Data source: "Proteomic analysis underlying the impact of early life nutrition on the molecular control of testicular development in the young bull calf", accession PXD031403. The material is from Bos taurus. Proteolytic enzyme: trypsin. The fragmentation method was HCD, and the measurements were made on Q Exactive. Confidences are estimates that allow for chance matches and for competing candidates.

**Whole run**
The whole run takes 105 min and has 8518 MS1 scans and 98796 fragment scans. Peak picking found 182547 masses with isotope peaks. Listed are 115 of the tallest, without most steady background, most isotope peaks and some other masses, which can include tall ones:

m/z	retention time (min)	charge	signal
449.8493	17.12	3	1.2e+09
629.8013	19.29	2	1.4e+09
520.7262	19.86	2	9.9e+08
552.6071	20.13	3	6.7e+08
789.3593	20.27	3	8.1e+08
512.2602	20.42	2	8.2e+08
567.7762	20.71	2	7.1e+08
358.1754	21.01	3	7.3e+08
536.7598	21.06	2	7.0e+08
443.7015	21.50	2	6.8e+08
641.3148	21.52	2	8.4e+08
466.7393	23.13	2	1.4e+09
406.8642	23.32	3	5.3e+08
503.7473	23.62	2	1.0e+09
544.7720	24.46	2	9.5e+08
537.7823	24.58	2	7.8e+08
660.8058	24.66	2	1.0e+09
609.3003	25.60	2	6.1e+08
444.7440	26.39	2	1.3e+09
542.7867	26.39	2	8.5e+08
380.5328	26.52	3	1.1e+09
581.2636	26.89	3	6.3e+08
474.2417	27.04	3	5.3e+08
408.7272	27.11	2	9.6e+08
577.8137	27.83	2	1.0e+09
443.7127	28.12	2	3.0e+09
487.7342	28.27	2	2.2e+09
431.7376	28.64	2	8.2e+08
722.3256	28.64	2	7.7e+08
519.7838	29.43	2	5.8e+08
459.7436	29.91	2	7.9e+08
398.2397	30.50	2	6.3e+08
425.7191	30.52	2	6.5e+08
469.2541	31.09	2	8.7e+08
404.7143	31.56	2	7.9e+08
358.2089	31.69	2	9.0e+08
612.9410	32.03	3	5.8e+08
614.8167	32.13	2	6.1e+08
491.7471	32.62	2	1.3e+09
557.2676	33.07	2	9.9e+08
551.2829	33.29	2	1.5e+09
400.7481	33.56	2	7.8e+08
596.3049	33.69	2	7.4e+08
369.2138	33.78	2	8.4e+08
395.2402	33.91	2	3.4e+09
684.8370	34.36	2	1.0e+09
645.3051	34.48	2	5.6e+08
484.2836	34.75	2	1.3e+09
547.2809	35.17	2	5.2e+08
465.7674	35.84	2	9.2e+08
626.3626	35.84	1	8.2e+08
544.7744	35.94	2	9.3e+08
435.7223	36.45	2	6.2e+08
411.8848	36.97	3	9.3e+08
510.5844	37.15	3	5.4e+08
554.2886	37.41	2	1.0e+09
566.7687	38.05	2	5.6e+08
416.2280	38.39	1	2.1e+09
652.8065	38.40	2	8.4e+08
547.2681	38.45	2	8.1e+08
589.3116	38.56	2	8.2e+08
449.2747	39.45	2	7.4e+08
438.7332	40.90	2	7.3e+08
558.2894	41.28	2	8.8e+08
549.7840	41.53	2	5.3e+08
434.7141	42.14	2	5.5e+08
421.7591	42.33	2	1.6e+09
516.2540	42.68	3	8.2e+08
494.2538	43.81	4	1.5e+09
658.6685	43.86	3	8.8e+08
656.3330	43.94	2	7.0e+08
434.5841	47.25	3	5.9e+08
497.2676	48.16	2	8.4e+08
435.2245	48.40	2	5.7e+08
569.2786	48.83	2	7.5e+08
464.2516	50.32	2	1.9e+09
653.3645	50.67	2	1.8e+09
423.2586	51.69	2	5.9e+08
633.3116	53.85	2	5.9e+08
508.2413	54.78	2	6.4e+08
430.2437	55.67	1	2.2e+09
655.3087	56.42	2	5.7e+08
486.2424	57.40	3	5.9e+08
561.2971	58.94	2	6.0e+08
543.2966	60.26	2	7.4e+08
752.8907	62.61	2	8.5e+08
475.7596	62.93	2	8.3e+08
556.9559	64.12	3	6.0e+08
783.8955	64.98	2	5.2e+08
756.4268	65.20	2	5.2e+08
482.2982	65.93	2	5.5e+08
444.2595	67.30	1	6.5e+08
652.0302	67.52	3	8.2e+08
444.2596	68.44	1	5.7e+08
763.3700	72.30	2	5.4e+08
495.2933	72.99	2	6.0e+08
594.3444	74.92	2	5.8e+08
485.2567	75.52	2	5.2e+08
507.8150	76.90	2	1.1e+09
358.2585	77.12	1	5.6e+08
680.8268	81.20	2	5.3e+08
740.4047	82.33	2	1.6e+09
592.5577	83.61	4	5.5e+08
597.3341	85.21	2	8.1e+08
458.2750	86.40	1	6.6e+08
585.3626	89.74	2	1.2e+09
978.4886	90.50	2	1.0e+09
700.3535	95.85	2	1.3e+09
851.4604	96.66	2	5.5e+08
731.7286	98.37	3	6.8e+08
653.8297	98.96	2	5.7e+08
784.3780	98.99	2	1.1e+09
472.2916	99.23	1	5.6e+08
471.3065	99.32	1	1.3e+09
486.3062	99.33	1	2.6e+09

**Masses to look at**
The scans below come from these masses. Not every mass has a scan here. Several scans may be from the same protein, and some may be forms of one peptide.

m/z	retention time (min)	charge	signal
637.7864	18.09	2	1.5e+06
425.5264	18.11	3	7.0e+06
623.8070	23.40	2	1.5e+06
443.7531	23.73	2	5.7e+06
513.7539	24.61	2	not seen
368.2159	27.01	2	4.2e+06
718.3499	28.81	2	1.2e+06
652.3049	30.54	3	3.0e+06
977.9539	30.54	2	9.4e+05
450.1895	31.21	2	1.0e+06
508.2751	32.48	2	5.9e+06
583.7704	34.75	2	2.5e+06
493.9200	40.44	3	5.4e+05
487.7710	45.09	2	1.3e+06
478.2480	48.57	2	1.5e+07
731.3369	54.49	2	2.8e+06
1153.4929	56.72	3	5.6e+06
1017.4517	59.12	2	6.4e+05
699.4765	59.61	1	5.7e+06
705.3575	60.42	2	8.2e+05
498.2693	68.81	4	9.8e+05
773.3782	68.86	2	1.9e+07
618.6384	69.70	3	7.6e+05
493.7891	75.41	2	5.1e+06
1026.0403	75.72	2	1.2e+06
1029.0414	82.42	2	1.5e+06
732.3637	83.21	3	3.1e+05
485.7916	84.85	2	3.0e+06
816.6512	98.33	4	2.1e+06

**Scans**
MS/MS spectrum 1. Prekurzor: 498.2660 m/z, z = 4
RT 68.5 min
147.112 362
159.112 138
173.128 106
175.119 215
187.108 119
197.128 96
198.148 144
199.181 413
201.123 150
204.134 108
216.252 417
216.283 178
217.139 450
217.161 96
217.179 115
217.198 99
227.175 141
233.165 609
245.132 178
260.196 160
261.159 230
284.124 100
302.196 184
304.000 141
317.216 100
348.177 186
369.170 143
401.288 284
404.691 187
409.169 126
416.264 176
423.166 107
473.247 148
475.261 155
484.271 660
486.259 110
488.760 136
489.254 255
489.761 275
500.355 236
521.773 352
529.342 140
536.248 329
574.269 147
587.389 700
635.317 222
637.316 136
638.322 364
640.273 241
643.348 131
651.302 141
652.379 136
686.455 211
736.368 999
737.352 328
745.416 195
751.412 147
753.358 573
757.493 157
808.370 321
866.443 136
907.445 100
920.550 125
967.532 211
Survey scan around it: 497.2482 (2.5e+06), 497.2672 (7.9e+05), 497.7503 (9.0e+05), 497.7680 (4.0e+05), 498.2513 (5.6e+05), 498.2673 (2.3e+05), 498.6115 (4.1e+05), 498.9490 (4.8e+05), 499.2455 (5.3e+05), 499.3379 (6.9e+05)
Proposed sequence: HSAQIHTPVAIM[+15.9949]ELEIGK - 90%
Fragment assignments:
- 147.112: y1+
- 159.112: y3++
- 187.108: y2-NH3+
- 204.134: y2+
- 317.216: y3+
- 486.259: b9++
- 521.773: b10++

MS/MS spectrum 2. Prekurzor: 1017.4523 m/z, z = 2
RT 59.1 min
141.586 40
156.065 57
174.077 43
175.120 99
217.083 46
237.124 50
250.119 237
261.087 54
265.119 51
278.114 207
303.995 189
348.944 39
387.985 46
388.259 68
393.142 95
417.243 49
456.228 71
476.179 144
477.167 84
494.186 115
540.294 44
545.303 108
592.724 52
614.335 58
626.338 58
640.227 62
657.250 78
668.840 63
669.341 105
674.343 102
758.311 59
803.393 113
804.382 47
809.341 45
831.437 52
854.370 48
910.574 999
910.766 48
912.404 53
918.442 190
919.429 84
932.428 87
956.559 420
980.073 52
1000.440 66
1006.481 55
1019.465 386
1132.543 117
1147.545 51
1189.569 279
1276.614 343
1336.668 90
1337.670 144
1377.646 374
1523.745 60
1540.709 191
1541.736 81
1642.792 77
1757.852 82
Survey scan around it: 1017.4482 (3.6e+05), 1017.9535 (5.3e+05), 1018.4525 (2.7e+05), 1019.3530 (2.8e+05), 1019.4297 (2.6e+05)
Proposed sequence: NYDTYTSGLSEEEQLER - 99%
Fragment assignments:
- 175.120: y1+
- 217.083: int. DT
- 237.124: int. TY-CO
- 250.119: a2+
- 261.087: b2-NH3+
- 265.119: int. TY
- 278.114: b2+
- 393.142: b3+
- 417.243: y3+
- 476.179: b4-H2O+
- 477.167: b4-NH3+
- 494.186: b4+
- 545.303: y4+
- 640.227: b5-NH3+
- 657.250: b5+
- 674.343: y5+
- 758.311: b6+
- 803.393: y6+
- 932.428: y7+
- 1019.465: y8+
- 1132.543: y9+
- 1189.569: y10+
- 1276.614: y11+
- 1377.646: y12+
- 1540.709: y13+

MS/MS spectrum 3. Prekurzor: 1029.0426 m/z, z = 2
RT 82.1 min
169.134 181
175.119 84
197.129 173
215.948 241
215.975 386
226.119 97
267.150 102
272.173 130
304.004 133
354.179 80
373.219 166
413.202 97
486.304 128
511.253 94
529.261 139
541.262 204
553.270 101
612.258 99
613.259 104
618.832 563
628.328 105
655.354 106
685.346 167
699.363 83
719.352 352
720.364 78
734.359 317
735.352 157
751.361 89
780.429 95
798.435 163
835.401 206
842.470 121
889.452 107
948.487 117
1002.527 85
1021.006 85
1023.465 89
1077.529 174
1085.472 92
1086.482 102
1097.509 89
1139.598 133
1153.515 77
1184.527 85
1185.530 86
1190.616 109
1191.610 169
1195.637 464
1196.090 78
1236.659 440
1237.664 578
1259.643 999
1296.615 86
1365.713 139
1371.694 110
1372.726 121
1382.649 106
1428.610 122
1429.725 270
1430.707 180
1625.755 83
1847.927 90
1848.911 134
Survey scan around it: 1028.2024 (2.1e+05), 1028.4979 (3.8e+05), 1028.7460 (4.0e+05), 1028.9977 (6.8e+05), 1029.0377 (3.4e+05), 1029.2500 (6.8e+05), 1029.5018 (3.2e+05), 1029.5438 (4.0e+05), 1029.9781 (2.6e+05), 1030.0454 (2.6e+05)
Proposed sequence: VGISGDVGLP[+15.9949]GSLGLP[+15.9949]GVAGM[+15.9949]R - 40%
Fragment assignments:
- 175.119: y1+
- 511.253: b6-H2O+
- 529.261: b6+
- 628.328: b7+
- 655.354: y7-CH4SO+
- 685.346: b8+
- 719.352: y7+
- 780.429: b9-H2O+
- 798.435: b9+
- 889.452: y9+
- 1002.527: y10+
- 1195.637: y13-CH4SO+
- 1259.643: y13+
- 1372.726: y14+
- 1429.725: y15+

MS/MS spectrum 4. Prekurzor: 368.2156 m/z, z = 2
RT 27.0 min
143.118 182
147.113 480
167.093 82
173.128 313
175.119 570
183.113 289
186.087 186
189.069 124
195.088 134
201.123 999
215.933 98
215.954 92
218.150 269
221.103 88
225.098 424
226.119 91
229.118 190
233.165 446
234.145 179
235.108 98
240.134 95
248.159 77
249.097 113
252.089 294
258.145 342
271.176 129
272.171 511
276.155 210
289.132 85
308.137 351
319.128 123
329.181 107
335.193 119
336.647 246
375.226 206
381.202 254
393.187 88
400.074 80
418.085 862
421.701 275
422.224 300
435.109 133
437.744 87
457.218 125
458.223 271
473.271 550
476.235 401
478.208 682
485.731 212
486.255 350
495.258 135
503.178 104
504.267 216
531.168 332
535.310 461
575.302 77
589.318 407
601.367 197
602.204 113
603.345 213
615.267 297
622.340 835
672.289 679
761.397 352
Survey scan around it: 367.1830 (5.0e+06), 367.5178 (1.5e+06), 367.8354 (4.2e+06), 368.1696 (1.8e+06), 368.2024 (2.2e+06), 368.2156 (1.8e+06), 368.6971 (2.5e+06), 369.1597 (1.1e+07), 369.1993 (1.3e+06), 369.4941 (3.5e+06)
Proposed sequence: LSLSTSK - 99%
Fragment assignments:
- 147.113: y1+
- 173.128: a2+
- 183.113: b2-H2O+
- 201.123: b2+
- 234.145: y2+
- 335.193: y3+
- 422.224: y4+
- 535.310: y5+
- 589.318: b6+
- 622.340: y6+

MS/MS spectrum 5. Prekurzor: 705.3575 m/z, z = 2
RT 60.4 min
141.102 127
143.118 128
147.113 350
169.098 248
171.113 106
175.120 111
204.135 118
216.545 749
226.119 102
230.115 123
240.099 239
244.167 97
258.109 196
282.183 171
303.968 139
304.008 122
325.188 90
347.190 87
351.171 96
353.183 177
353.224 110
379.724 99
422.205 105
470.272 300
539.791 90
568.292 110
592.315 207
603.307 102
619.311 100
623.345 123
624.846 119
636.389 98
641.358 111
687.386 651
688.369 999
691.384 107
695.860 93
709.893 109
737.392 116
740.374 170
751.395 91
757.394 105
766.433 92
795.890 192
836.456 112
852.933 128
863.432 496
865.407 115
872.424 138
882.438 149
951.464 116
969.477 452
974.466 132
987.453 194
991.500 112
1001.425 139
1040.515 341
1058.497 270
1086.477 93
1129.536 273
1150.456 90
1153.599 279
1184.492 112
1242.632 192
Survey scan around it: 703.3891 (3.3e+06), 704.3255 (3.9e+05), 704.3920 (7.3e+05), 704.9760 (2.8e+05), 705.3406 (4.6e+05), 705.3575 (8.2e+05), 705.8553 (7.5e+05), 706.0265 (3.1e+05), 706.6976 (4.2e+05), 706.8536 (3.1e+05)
Proposed sequence: LGFTQGDVGLAM[+15.9949]GK - 99%
Fragment assignments:
- 143.118: a2+
- 147.113: y1+
- 171.113: b2+
- 204.135: y2+
- 351.171: y3+
- 422.205: y4+
- 592.315: y6+
- 691.384: y7+
- 863.432: y9+
- 974.466: y10-NH3+
- 991.500: y10+
Probable second peptide in the scan: EQLASMQYLAEK, 2+, precursor 705.85. Ions: b2+ 258.109, y5+ 623.345, y7+ 882.438, y8+ 969.477, y9+ 1040.515, y10+ 1153.599

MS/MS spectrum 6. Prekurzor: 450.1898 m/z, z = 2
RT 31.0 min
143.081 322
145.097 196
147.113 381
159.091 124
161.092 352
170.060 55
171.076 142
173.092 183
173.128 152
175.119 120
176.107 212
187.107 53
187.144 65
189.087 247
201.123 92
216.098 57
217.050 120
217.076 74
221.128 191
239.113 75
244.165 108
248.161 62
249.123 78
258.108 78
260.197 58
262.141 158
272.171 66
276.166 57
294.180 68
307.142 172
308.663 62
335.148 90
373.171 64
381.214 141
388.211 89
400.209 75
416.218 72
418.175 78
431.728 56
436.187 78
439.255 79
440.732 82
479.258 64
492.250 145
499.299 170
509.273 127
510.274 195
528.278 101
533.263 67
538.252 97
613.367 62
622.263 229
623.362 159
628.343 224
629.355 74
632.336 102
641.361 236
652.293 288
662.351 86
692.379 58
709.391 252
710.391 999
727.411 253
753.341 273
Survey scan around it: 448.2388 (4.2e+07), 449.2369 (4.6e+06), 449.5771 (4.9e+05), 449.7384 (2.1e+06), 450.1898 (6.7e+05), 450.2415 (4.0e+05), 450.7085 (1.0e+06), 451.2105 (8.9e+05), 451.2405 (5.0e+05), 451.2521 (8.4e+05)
Proposed sequence: GGYWEC[+57.0215]K - 90%
Fragment assignments:
- 147.113: y1+
- 159.091: Imm-W
- 307.142: y2+
- 418.175: y3-H2O+
- 436.187: y3+
- 622.263: y4+

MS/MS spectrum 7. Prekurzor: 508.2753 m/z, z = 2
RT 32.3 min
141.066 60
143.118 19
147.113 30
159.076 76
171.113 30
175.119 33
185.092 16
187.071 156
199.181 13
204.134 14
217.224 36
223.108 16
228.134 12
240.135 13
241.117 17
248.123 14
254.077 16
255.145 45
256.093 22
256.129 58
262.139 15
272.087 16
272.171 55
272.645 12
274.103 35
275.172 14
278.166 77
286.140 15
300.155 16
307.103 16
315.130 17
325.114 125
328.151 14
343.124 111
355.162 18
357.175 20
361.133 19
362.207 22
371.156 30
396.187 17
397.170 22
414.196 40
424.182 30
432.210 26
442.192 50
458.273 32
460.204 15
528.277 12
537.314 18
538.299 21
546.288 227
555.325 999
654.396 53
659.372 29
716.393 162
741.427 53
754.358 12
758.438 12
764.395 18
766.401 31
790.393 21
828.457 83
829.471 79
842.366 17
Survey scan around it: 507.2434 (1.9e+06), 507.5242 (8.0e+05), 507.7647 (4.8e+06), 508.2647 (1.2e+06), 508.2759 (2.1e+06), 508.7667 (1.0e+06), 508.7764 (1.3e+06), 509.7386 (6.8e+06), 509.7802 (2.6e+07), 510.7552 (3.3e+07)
Proposed sequence: GEIGLP[+15.9949]ASAGK - 70%
Fragment assignments:
- 147.113: y1+
- 159.076: a2+
- 187.071: b2+
- 204.134: y2+
- 275.172: y3+
- 300.155: b3+
- 357.175: b4+
- 362.207: y4+
- 528.277: y6-H2O+
- 546.288: y6+
- 659.372: y7+
- 716.393: y8+
- 829.471: y9+

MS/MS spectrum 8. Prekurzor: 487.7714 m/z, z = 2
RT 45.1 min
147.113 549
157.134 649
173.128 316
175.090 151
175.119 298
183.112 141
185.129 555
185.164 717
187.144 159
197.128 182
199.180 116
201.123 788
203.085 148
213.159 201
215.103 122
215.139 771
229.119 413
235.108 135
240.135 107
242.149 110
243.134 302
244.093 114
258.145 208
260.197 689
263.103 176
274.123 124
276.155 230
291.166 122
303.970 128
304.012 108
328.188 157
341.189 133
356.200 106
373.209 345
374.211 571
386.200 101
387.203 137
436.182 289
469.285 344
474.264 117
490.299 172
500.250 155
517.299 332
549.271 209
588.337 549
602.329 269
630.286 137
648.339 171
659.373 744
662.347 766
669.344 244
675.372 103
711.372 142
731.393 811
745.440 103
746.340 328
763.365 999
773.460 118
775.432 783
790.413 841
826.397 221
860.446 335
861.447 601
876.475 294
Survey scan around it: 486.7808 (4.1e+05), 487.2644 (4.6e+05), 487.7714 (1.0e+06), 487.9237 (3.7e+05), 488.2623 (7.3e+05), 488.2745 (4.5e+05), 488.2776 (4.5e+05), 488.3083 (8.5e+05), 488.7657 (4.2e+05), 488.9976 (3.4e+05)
Proposed sequence: LAMAALQEK - 99%
Fragment assignments:
- 147.113: y1+
- 157.134: a2+
- 185.129: b2+
- 258.145: y2-H2O+
- 274.123: int. AMA
- 276.155: y2+
- 386.200: y3-H2O+
- 387.203: b4+
- 517.299: y4+
- 588.337: y5+
- 659.373: y6+
- 790.413: y7+
- 861.447: y8+
Probable second peptide in the scan: LVDVIC[+57.0215]EK, 2+, precursor 488.26. Ions: b2+ 213.159, b3+ 328.188, y4+ 549.271, y5+ 648.339, y6+ 763.365

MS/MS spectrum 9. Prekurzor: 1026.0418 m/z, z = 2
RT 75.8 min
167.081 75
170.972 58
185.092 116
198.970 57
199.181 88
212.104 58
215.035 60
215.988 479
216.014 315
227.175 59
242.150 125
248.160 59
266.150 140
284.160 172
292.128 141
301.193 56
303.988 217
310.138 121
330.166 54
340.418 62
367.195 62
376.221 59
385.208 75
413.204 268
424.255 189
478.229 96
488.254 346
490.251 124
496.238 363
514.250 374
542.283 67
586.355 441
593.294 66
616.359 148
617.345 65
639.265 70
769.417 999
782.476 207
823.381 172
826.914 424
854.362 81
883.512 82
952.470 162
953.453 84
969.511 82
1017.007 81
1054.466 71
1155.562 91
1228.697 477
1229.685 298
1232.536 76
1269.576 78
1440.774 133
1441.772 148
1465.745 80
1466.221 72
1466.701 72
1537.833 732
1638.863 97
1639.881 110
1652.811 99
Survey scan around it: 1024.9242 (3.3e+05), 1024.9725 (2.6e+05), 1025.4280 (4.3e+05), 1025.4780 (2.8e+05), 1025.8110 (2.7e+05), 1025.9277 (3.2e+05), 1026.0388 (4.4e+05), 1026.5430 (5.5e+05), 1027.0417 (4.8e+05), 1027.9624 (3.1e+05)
Proposed sequence: PSVETPPDPTFTPVPIQTK - 99%
Fragment assignments:
- 167.081: b2-H2O+
- 185.092: b2+
- 242.150: int. IQ
- 248.160: y2+
- 266.150: b3-H2O+
- 284.160: b3+
- 310.138: int. PPD
- 330.166: int. VET
- 376.221: y3+
- 385.208: a4+
- 413.204: b4+
- 496.238: b5-H2O+
- 514.250: b5+
- 586.355: y5+
- 593.294: b6-H2O+
- 769.417: y14++
- 782.476: y7+
- 823.381: b8+
- 883.512: y8+
- 1228.697: y11+
- 1440.774: y13+
- 1441.772: y13+ isotope
- 1537.833: y14+
- 1638.863: y15+

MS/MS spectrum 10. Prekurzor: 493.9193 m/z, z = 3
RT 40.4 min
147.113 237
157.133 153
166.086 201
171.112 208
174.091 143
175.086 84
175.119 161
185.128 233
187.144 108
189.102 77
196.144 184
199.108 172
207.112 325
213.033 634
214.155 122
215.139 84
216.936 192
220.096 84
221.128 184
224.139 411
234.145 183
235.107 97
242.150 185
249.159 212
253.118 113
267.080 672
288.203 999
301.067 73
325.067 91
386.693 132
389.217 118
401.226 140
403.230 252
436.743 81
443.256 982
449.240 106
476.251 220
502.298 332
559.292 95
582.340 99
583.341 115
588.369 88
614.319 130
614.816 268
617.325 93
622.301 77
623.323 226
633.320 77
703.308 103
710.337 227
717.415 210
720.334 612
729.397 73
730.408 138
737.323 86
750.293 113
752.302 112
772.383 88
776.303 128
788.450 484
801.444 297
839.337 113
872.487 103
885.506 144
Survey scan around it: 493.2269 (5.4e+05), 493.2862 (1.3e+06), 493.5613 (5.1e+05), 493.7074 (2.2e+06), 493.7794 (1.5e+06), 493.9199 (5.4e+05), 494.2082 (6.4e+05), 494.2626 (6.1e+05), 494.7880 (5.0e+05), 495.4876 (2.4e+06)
Proposed sequence: AYQEELSRELNK - 90%
Fragment assignments:
- 147.113: y1+
- 207.112: a2+
- 235.107: b2+
- 559.292: y9++
- 614.319: y10-H2O++
- 614.816: y10-NH3++
- 623.323: y10++
- 729.397: y6-NH3+
Probable second peptide in the scan: TPAEQLLSK, 2+, precursor 493.78. Ions: b2+ 199.108, y2+ 234.145, y5+ 588.369, y6+ 717.415, y7+ 788.450, y8+ 885.506

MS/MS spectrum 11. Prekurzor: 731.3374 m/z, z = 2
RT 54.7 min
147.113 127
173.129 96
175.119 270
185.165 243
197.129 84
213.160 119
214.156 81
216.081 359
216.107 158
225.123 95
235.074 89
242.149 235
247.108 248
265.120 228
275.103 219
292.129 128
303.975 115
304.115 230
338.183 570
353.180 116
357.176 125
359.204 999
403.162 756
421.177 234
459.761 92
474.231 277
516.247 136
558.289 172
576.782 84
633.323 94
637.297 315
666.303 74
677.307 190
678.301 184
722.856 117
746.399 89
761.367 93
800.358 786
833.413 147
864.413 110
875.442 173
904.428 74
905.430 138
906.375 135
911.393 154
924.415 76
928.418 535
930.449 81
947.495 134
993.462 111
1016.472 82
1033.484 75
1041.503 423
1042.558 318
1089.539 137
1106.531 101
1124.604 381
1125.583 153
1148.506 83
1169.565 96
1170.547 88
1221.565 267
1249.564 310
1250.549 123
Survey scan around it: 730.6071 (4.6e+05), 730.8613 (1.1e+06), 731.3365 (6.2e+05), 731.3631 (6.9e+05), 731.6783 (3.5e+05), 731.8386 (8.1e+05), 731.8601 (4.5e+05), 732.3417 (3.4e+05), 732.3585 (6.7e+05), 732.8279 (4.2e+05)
Proposed sequence: EYQLQYYDPSR - 99%
Fragment assignments:
- 175.119: y1+
- 214.156: int. QL-CO
- 242.149: int. QL
- 265.120: a2+
- 275.103: b2-H2O+
- 292.129: int. YQ
- 359.204: y3+
- 403.162: b3-H2O+
- 421.177: b3+
- 474.231: y4+
- 516.247: b4-H2O+
- 637.297: y5+
- 800.358: y6+
- 911.393: y7-NH3+
- 928.418: y7+
- 1041.503: y8+
- 1169.565: y9+

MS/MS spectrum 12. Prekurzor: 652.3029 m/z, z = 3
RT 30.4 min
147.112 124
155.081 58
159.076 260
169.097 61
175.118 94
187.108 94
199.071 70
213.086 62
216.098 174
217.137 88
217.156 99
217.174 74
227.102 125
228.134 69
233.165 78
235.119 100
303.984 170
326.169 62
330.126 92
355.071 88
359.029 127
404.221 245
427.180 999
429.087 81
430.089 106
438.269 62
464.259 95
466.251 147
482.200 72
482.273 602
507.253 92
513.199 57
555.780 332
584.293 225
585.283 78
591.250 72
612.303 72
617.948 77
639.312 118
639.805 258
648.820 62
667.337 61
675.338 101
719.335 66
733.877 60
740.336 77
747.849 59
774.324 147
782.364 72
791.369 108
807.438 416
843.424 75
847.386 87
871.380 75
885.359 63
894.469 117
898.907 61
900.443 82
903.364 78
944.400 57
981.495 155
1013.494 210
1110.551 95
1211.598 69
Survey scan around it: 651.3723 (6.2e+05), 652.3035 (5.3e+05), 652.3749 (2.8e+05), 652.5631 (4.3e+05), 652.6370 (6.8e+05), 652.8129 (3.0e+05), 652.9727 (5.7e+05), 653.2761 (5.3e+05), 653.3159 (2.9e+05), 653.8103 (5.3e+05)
Proposed sequence: SASQSGPETESSPLDPHTK - 99%
Fragment assignments:
- 147.112: y1+
- 159.076: b2+
- 326.169: int. PLD
- 404.221: y7++
- 464.259: y4-H2O+
- 482.273: y4+
- 555.780: y10++
- 719.335: y13++
- 747.849: y14++
- 782.364: y15-H2O++
- 791.369: y15++
- 807.438: y7+
- 894.469: y8+
- 898.907: y17++
- 981.495: y9+
- 1110.551: y10+
- 1211.598: y11+

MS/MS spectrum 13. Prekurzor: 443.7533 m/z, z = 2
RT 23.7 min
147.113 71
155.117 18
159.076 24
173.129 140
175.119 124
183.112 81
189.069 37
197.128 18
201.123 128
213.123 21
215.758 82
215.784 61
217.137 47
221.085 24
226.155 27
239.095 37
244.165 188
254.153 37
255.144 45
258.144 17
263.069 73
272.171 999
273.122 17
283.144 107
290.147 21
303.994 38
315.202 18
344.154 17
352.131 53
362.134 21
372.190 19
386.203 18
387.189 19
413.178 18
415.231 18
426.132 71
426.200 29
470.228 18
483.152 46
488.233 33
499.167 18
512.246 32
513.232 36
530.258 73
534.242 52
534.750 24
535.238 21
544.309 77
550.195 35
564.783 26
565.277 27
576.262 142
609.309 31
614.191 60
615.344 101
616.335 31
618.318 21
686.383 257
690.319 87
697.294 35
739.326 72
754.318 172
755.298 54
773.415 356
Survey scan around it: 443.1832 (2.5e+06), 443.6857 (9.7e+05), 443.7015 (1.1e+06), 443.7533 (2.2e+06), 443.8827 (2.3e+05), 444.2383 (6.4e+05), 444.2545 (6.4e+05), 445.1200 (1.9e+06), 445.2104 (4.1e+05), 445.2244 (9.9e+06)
Proposed sequence: ISAASNVPK - 99%
Fragment assignments:
- 147.113: y1+
- 173.129: a2+
- 183.112: b2-H2O+
- 201.123: b2+
- 226.155: y2-H2O+
- 244.165: y2+
- 254.153: b3-H2O+
- 273.122: int. ASN
- 344.154: int. AASN
- 372.190: int. ASNV
- 544.309: y5+
- 615.344: y6+
- 686.383: y7+
- 773.415: y8+
Probable second peptide in the scan: MGYM[+15.9949]DPR, 2+, precursor 443.18. Ions: y1+ 175.119, b2+ 189.069, y2+ 272.171, b3+ 352.131, b4+ 499.167, b5+ 614.191, y5+ 697.294, y6+ 754.318

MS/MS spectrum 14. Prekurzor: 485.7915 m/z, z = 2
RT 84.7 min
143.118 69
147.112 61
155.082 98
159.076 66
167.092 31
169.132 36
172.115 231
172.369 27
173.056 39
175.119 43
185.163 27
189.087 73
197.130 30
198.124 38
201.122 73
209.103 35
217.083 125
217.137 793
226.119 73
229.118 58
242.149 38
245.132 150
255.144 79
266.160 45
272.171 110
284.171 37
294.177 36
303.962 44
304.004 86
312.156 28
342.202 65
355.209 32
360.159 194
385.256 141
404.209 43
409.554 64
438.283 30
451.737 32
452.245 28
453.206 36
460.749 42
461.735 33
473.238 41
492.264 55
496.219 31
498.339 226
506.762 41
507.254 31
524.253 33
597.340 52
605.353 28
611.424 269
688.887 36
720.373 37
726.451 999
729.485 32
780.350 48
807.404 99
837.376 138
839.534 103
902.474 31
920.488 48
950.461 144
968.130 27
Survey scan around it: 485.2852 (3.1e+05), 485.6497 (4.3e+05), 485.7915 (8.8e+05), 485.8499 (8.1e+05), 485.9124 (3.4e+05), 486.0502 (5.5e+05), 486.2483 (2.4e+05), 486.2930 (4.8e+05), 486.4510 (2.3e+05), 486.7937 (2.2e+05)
Proposed sequence: MIDLIIPR - 99%
Fragment assignments:
- 175.119: y1+
- 201.122: int. ID-CO
- 217.137: a2+
- 229.118: int. ID
- 245.132: b2+
- 255.144: y2-NH3+
- 272.171: y2+
- 342.202: int. IDL
- 360.159: b3+
- 385.256: y3+
- 473.238: b4+
- 498.339: y4+
- 611.424: y5+
- 726.451: y6+
- 839.534: y7+

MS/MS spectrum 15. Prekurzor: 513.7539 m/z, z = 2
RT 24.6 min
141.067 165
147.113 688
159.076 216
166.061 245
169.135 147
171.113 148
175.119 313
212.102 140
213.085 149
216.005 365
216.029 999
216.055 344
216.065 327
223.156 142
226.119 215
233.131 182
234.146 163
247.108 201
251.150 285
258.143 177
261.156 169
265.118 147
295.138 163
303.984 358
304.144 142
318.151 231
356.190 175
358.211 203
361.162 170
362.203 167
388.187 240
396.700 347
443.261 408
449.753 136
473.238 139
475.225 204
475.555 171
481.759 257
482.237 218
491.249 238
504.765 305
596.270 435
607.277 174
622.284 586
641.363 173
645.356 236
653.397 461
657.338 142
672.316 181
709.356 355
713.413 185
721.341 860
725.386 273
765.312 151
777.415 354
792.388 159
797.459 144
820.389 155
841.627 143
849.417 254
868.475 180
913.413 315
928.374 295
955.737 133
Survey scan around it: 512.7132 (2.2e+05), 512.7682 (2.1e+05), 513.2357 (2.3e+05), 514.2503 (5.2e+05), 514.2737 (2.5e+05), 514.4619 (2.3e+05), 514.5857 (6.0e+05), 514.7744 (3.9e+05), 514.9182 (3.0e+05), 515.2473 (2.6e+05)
Proposed sequence: LGM[+15.9949]LNTM[+15.9949]SK - 99%
Fragment assignments:
- 147.113: y1+
- 171.113: b2+
- 234.146: y2+
- 318.151: b3+
- 482.237: y4+
- 596.270: y5+
- 645.356: y6-CH4SO+
- 709.356: y6+
- 792.388: y7-CH4SO+
- 849.417: y8-CH4SO+
- 913.413: y8+
Probable second peptide in the scan: KTETM[+15.9949]NVVMETNK, 3+, precursor 514.25. Ions: y2+ 261.156, y3+ 362.203, y4+ 491.249, b5+ 607.277, y5+ 622.284, b7+ 820.389

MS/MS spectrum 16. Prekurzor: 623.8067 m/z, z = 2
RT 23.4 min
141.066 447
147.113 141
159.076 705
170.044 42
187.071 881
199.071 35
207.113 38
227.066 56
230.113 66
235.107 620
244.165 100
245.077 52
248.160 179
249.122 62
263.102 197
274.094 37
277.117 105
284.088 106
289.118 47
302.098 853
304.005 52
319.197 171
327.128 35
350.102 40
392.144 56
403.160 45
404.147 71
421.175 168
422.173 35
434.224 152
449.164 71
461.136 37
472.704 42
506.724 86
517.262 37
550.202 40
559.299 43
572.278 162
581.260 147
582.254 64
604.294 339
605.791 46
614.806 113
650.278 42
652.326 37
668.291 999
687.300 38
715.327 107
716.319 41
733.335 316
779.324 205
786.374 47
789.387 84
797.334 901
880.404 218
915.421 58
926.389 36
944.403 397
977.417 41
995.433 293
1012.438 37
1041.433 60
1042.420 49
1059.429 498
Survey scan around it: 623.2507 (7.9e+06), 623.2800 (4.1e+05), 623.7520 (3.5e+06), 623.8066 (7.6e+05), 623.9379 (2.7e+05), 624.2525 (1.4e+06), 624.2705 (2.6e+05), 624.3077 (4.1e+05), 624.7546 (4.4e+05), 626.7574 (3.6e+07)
Proposed sequence: ENTLHSYGTPK - 90%
Fragment assignments:
- 147.113: y1+
- 227.066: b2-NH3+
- 244.165: y2+
- 327.128: b3-H2O+
- 614.806: precursor-H2O++
- 652.326: y6+
- 789.387: y7+
Probable second peptide in the scan: GEDFESM[+15.9949]DATK, 2+, precursor 623.25. Ions: b2+ 187.071, y2+ 248.160, b3+ 302.098, y3+ 319.197, y4+ 434.224, b4+ 449.164, y5+ 581.260, y6+ 668.291, y7+ 797.334, y8+ 944.403, y9+ 1059.429

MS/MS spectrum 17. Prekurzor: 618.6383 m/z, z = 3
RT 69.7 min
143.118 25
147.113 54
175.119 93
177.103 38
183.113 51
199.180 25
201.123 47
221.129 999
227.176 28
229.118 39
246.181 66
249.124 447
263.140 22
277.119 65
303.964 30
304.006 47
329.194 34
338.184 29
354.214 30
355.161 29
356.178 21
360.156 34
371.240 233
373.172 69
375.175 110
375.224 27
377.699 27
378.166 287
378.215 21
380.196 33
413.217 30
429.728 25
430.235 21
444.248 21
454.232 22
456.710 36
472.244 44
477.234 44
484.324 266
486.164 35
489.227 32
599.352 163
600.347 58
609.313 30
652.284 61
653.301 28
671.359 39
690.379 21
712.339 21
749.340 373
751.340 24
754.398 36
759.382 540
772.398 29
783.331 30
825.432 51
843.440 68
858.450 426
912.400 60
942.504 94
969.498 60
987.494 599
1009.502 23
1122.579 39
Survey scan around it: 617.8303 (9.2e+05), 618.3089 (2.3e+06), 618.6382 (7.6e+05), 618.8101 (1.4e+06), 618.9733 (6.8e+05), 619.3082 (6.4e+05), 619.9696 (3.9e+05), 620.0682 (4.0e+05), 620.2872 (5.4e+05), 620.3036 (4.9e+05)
Proposed sequence: SHLYGITAVYPYC[+57.0215]PGR - 95%; or SLHYGITAVYPYC[+57.0215]PGR - 5%
Fragment assignments for the first candidate:
- 175.119: y1+
- 329.194: y3+
- 338.184: b3+
- 375.175: y6++
- 377.699: b7-H2O++
- 413.217: b8-H2O++
- 456.710: y7++
- 489.227: y4+
- 652.284: y5+
- 671.359: b6+
- 749.340: y6+
- 754.398: b7-H2O+
- 772.398: b7+
- 825.432: b8-H2O+
- 843.440: b8+
- 912.400: y7+
- 942.504: b9+

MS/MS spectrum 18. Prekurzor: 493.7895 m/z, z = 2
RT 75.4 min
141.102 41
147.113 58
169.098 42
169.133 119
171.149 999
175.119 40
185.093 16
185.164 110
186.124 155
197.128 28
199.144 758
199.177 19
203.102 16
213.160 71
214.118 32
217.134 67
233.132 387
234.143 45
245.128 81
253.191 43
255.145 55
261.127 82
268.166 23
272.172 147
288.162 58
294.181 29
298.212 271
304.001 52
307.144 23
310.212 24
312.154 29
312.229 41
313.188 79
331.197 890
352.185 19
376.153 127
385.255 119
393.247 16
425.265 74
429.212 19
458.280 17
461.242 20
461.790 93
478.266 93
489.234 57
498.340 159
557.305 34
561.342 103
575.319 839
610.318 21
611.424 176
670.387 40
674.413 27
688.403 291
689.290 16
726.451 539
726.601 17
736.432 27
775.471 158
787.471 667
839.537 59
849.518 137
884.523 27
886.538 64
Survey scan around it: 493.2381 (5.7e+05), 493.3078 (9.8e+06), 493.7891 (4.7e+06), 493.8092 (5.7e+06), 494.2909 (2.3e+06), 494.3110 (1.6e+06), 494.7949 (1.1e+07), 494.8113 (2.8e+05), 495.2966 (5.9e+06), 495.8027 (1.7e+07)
Against scan 14, the neutral mass is about 16.00 Da heavier. The peaks in common include that scan's y1+, y2+, y3+, y4+, y5+, y6+ and y7+. Moved by the same mass: scan 14's b2+ to 261.127, b3+ to 376.153, b4+ to 489.234.
Proposed sequence: M[+15.9949]IDLIIPR - 99%
Fragment assignments:
- 175.119: y1+
- 197.128: b2-CH4SO+
- 233.132: a2+
- 255.145: y2-NH3+
- 261.127: b2+
- 272.172: y2+
- 312.154: b3-CH4SO+
- 376.153: b3+
- 385.255: y3+
- 461.242: a4+
- 461.790: precursor-CH4SO++
- 489.234: b4+
- 498.340: y4+
- 611.424: y5+
- 726.451: y6+
- 839.537: y7+
Probable second peptide in the scan: VVVLPFPSK, 2+, precursor 493.31. Ions: y1+ 147.113, b2+ 199.144, y2+ 234.143, b3+ 298.212, y3+ 331.197, y4+ 478.266, y5+ 575.319, y6+ 688.403, y7+ 787.471, y8+ 886.538

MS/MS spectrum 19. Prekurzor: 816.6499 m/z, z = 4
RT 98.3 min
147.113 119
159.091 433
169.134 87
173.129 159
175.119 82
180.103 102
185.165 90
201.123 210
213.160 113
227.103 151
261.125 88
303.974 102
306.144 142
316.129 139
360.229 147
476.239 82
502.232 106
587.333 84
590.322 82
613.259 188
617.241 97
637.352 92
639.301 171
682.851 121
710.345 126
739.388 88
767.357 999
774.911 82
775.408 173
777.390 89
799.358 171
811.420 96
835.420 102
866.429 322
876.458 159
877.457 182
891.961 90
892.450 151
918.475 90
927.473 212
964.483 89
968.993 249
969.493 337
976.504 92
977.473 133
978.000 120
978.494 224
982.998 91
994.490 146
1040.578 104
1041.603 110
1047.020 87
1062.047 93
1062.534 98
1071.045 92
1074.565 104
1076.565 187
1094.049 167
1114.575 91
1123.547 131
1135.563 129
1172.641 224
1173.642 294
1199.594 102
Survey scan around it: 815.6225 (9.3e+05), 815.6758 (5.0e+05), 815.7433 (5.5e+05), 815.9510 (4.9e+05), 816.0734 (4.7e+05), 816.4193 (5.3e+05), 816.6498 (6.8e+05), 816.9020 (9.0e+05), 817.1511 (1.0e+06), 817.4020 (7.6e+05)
Proposed sequence: TGFPLSGAHFTPTHAFLATWEQVGAYEEAK - 90%
Fragment assignments:
- 147.113: y1+
- 159.091: Imm-W
- 201.123: y2-NH3+
- 306.144: b3+
- 316.129: int. WE
- 476.239: y4+
- 639.301: y5+
- 710.345: y6+
- 767.357: y7+
- 835.420: b16++
- 866.429: y8+
- 891.961: b17++
- 918.475: b18-H2O++
- 927.473: b18++
- 968.993: b19-H2O++
- 969.493: b19-H2O++ isotope
- 977.473: y9-NH3+
- 978.000: b19++
- 978.494: b19++ isotope
- 994.490: y9+
- 1062.047: b20-H2O++
- 1071.045: b20++
- 1123.547: y10+
- 1135.563: b21++
- 1199.594: b22++

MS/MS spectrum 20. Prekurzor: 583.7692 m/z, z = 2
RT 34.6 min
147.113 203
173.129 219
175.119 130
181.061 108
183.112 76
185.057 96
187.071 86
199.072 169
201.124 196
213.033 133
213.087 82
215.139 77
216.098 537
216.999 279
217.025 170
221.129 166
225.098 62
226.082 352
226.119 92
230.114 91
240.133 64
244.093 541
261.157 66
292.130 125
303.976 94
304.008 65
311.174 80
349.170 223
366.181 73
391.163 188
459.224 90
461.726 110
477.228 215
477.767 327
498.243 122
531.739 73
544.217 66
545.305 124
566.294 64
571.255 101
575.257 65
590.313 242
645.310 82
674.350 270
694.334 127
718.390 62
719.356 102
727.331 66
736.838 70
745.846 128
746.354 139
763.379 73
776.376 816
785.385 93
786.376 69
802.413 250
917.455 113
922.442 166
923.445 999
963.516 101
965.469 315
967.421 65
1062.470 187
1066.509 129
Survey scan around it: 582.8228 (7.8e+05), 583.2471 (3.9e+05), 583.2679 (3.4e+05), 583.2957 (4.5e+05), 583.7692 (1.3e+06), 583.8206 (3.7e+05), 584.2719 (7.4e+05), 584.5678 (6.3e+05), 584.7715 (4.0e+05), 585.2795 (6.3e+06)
Proposed sequence: NEFGEIQSDK - 99%
Fragment assignments:
- 147.113: y1+
- 187.071: int. GE
- 216.098: a2+
- 226.082: b2-H2O+
- 244.093: b2+
- 349.170: y3+
- 391.163: b3+
- 459.224: y4-H2O+
- 477.228: y4+
- 575.257: precursor-NH3++
- 590.313: y5+
- 719.356: y6+
- 776.376: y7+
- 923.445: y8+
Probable second peptide in the scan: VTYQELQER, 2+, precursor 583.30. Ions: y1+ 175.119, b2+ 201.124, y4+ 545.305, y5+ 674.350, y7+ 965.469, y8+ 1066.509

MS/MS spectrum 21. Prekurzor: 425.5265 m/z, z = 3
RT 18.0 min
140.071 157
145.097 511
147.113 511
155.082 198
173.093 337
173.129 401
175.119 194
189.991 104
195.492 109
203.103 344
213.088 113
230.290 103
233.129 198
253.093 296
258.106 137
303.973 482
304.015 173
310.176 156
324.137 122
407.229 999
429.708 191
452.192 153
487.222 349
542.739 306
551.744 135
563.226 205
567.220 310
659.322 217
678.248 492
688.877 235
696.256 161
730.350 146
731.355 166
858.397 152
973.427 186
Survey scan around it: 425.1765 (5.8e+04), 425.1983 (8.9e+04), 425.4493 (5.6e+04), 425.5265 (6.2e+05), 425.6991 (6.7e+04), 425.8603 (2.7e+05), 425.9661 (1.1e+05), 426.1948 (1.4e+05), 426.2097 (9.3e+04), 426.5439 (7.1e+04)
Proposed sequence: ATEDGAAHDPYK - 99%
Fragment assignments:
- 145.097: a2+
- 147.113: y1+
- 155.082: b2-H2O+
- 173.093: b2+
- 213.088: int. DP
- 253.093: int. HD
- 310.176: y2+
- 407.229: y3+
- 429.708: y8++
- 487.222: y9++
- 542.739: y10-H2O++
- 551.744: y10++
- 730.350: y6+

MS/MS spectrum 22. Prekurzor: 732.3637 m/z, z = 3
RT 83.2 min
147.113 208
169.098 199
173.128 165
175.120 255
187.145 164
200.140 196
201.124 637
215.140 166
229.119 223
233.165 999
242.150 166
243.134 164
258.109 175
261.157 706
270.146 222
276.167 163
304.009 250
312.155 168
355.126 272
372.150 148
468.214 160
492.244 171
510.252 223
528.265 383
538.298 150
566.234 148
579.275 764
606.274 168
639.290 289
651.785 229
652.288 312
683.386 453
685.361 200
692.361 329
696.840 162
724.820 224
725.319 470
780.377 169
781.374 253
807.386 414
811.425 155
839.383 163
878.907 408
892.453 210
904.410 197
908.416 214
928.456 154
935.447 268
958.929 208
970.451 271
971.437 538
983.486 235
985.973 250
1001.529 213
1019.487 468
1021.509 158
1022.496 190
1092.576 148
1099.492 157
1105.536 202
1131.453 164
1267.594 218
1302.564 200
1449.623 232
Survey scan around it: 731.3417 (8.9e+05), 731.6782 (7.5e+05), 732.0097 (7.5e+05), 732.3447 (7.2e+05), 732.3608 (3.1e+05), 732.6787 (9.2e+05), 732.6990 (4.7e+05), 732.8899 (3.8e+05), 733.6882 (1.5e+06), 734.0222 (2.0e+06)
Proposed sequence: LSSLPTTLDPAEYDISSETR - 99%
Fragment assignments:
- 173.128: a2+
- 175.120: y1+
- 201.124: b2+
- 270.146: b3-H2O+
- 276.167: y2+
- 492.244: y4+
- 528.265: int. PTTLD
- 579.275: y5+
- 692.361: y6+
- 807.386: y7+
- 970.451: y8+
- 1099.492: y9+
- 1267.594: y11+

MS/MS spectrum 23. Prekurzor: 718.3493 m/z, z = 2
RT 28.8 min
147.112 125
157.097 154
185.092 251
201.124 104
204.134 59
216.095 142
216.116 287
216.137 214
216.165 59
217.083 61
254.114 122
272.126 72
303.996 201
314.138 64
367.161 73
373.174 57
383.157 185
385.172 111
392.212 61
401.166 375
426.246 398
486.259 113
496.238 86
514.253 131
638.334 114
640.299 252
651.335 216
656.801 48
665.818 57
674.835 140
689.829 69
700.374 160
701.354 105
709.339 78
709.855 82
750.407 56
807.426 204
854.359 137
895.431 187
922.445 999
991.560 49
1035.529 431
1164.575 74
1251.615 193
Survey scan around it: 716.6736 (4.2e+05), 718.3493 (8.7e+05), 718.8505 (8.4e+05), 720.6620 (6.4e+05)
Proposed sequence: SPSELN[+0.9840]GVSTASSAK - 99%
Fragment assignments:
- 147.112: y1+
- 157.097: a2+
- 185.092: b2+
- 201.124: y2-NH3+
- 217.083: int. SE
- 254.114: b3-H2O+
- 272.126: b3+
- 314.138: int. PSE
- 373.174: a4+
- 383.157: b4-H2O+
- 392.212: y4+
- 401.166: b4+
- 486.259: a5+
- 496.238: b5-H2O+
- 514.253: b5+
- 651.335: y7+
- 665.818: y14-H2O++
- 674.835: y14++
- 709.339: precursor-H2O++
- 750.407: y8+
- 807.426: y9+
- 922.445: y10+
- 1035.529: y11+
- 1164.575: y12+
- 1251.615: y13+

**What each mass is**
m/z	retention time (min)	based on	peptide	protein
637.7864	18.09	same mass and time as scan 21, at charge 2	ATEDGAAHDPYK	OSBP
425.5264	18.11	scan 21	ATEDGAAHDPYK	OSBP
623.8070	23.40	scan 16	ENTLHSYGTPK	TRIOBP
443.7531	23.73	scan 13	ISAASNVPK	SH3GL3
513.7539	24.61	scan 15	LGM[+15.9949]LNTM[+15.9949]SK	SH3GL3
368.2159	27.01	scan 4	LSLSTSK	ALDH18A1
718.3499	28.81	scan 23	SPSELN[+0.9840]GVSTASSAK	SH3GL3
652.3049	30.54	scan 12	SASQSGPETESSPLDPHTK	NID2
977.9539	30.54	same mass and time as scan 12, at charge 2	SASQSGPETESSPLDPHTK	NID2
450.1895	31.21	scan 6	GGYWEC[+57.0215]K	OSBP
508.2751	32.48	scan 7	GEIGLP[+15.9949]ASAGK (uncertain)	COL4A6, if the peptide is right
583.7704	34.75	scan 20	NEFGEIQSDK	TGM2
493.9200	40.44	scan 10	AYQEELSRELNK	TRIOBP
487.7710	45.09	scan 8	LAMAALQEK	TRIOBP
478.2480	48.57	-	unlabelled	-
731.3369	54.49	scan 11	EYQLQYYDPSR	NDUFB4
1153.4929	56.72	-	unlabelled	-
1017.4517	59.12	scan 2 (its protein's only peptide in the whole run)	NYDTYTSGLSEEEQLER	RHBDD1 (rests on one peptide)
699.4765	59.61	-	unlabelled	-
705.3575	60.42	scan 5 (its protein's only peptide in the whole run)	LGFTQGDVGLAM[+15.9949]GK	POU2F1 (rests on one peptide)
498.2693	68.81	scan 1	HSAQIHTPVAIM[+15.9949]ELEIGK	COMMD1
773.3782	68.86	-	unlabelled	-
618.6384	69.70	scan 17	SHLYGITAVYPYC[+57.0215]PGR	NID2
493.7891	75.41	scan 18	M[+15.9949]IDLIIPR	ALDH18A1
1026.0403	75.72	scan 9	PSVETPPDPTFTPVPIQTK	AGT
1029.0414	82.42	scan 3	VGISGDVGLP[+15.9949]GSLGLP[+15.9949]GVAGM[+15.9949]R (only a guess)	COL4A6, if the peptide is right
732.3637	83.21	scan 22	LSSLPTTLDPAEYDISSETR	NDUFB4
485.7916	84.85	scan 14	MIDLIIPR	ALDH18A1
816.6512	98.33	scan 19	TGFPLSGAHFTPTHAFLATWEQVGAYEEAK	NID2

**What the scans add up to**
- Scans 4, 14 and 18: 2 peptides of Delta-1-pyrroline-5-carboxylate synthase (ALDH18A1, Q2KJH7). These scans cover residues 426-432 and 551-558 of its 795 residues.
- Scans 6 and 21: 2 peptides of Oxysterol-binding protein (OSBP, E1BPW1). These scans cover residues 758-769 and 790-796 of its 808 residues.
- Scans 8, 10 and 16: 3 peptides of TRIO and F-actin binding protein (TRIOBP, F6RV75). These scans cover residues 187-197, 449-460 and 632-640 of its 649 residues.
- Scans 11 and 22: 2 peptides of NADH dehydrogenase [ubiquinone] 1 beta subcomplex subunit 4 (NDUFB4, P48305). These scans cover residues 11-30 and 46-56 of its 129 residues.
- Scans 12, 17 and 19: 3 peptides of Nidogen-2 (NID2, A7E306). These scans cover residues 142-171, 366-384 and 1289-1304 of its 1305 residues.
- Scans 13, 15 and 23: 3 peptides of SH3 domain containing GRB2 like 3, endophilin A3 (SH3GL3, A0AAA9SU57). These scans cover residues 161-169, 337-345 and 356-370 of its 440 residues.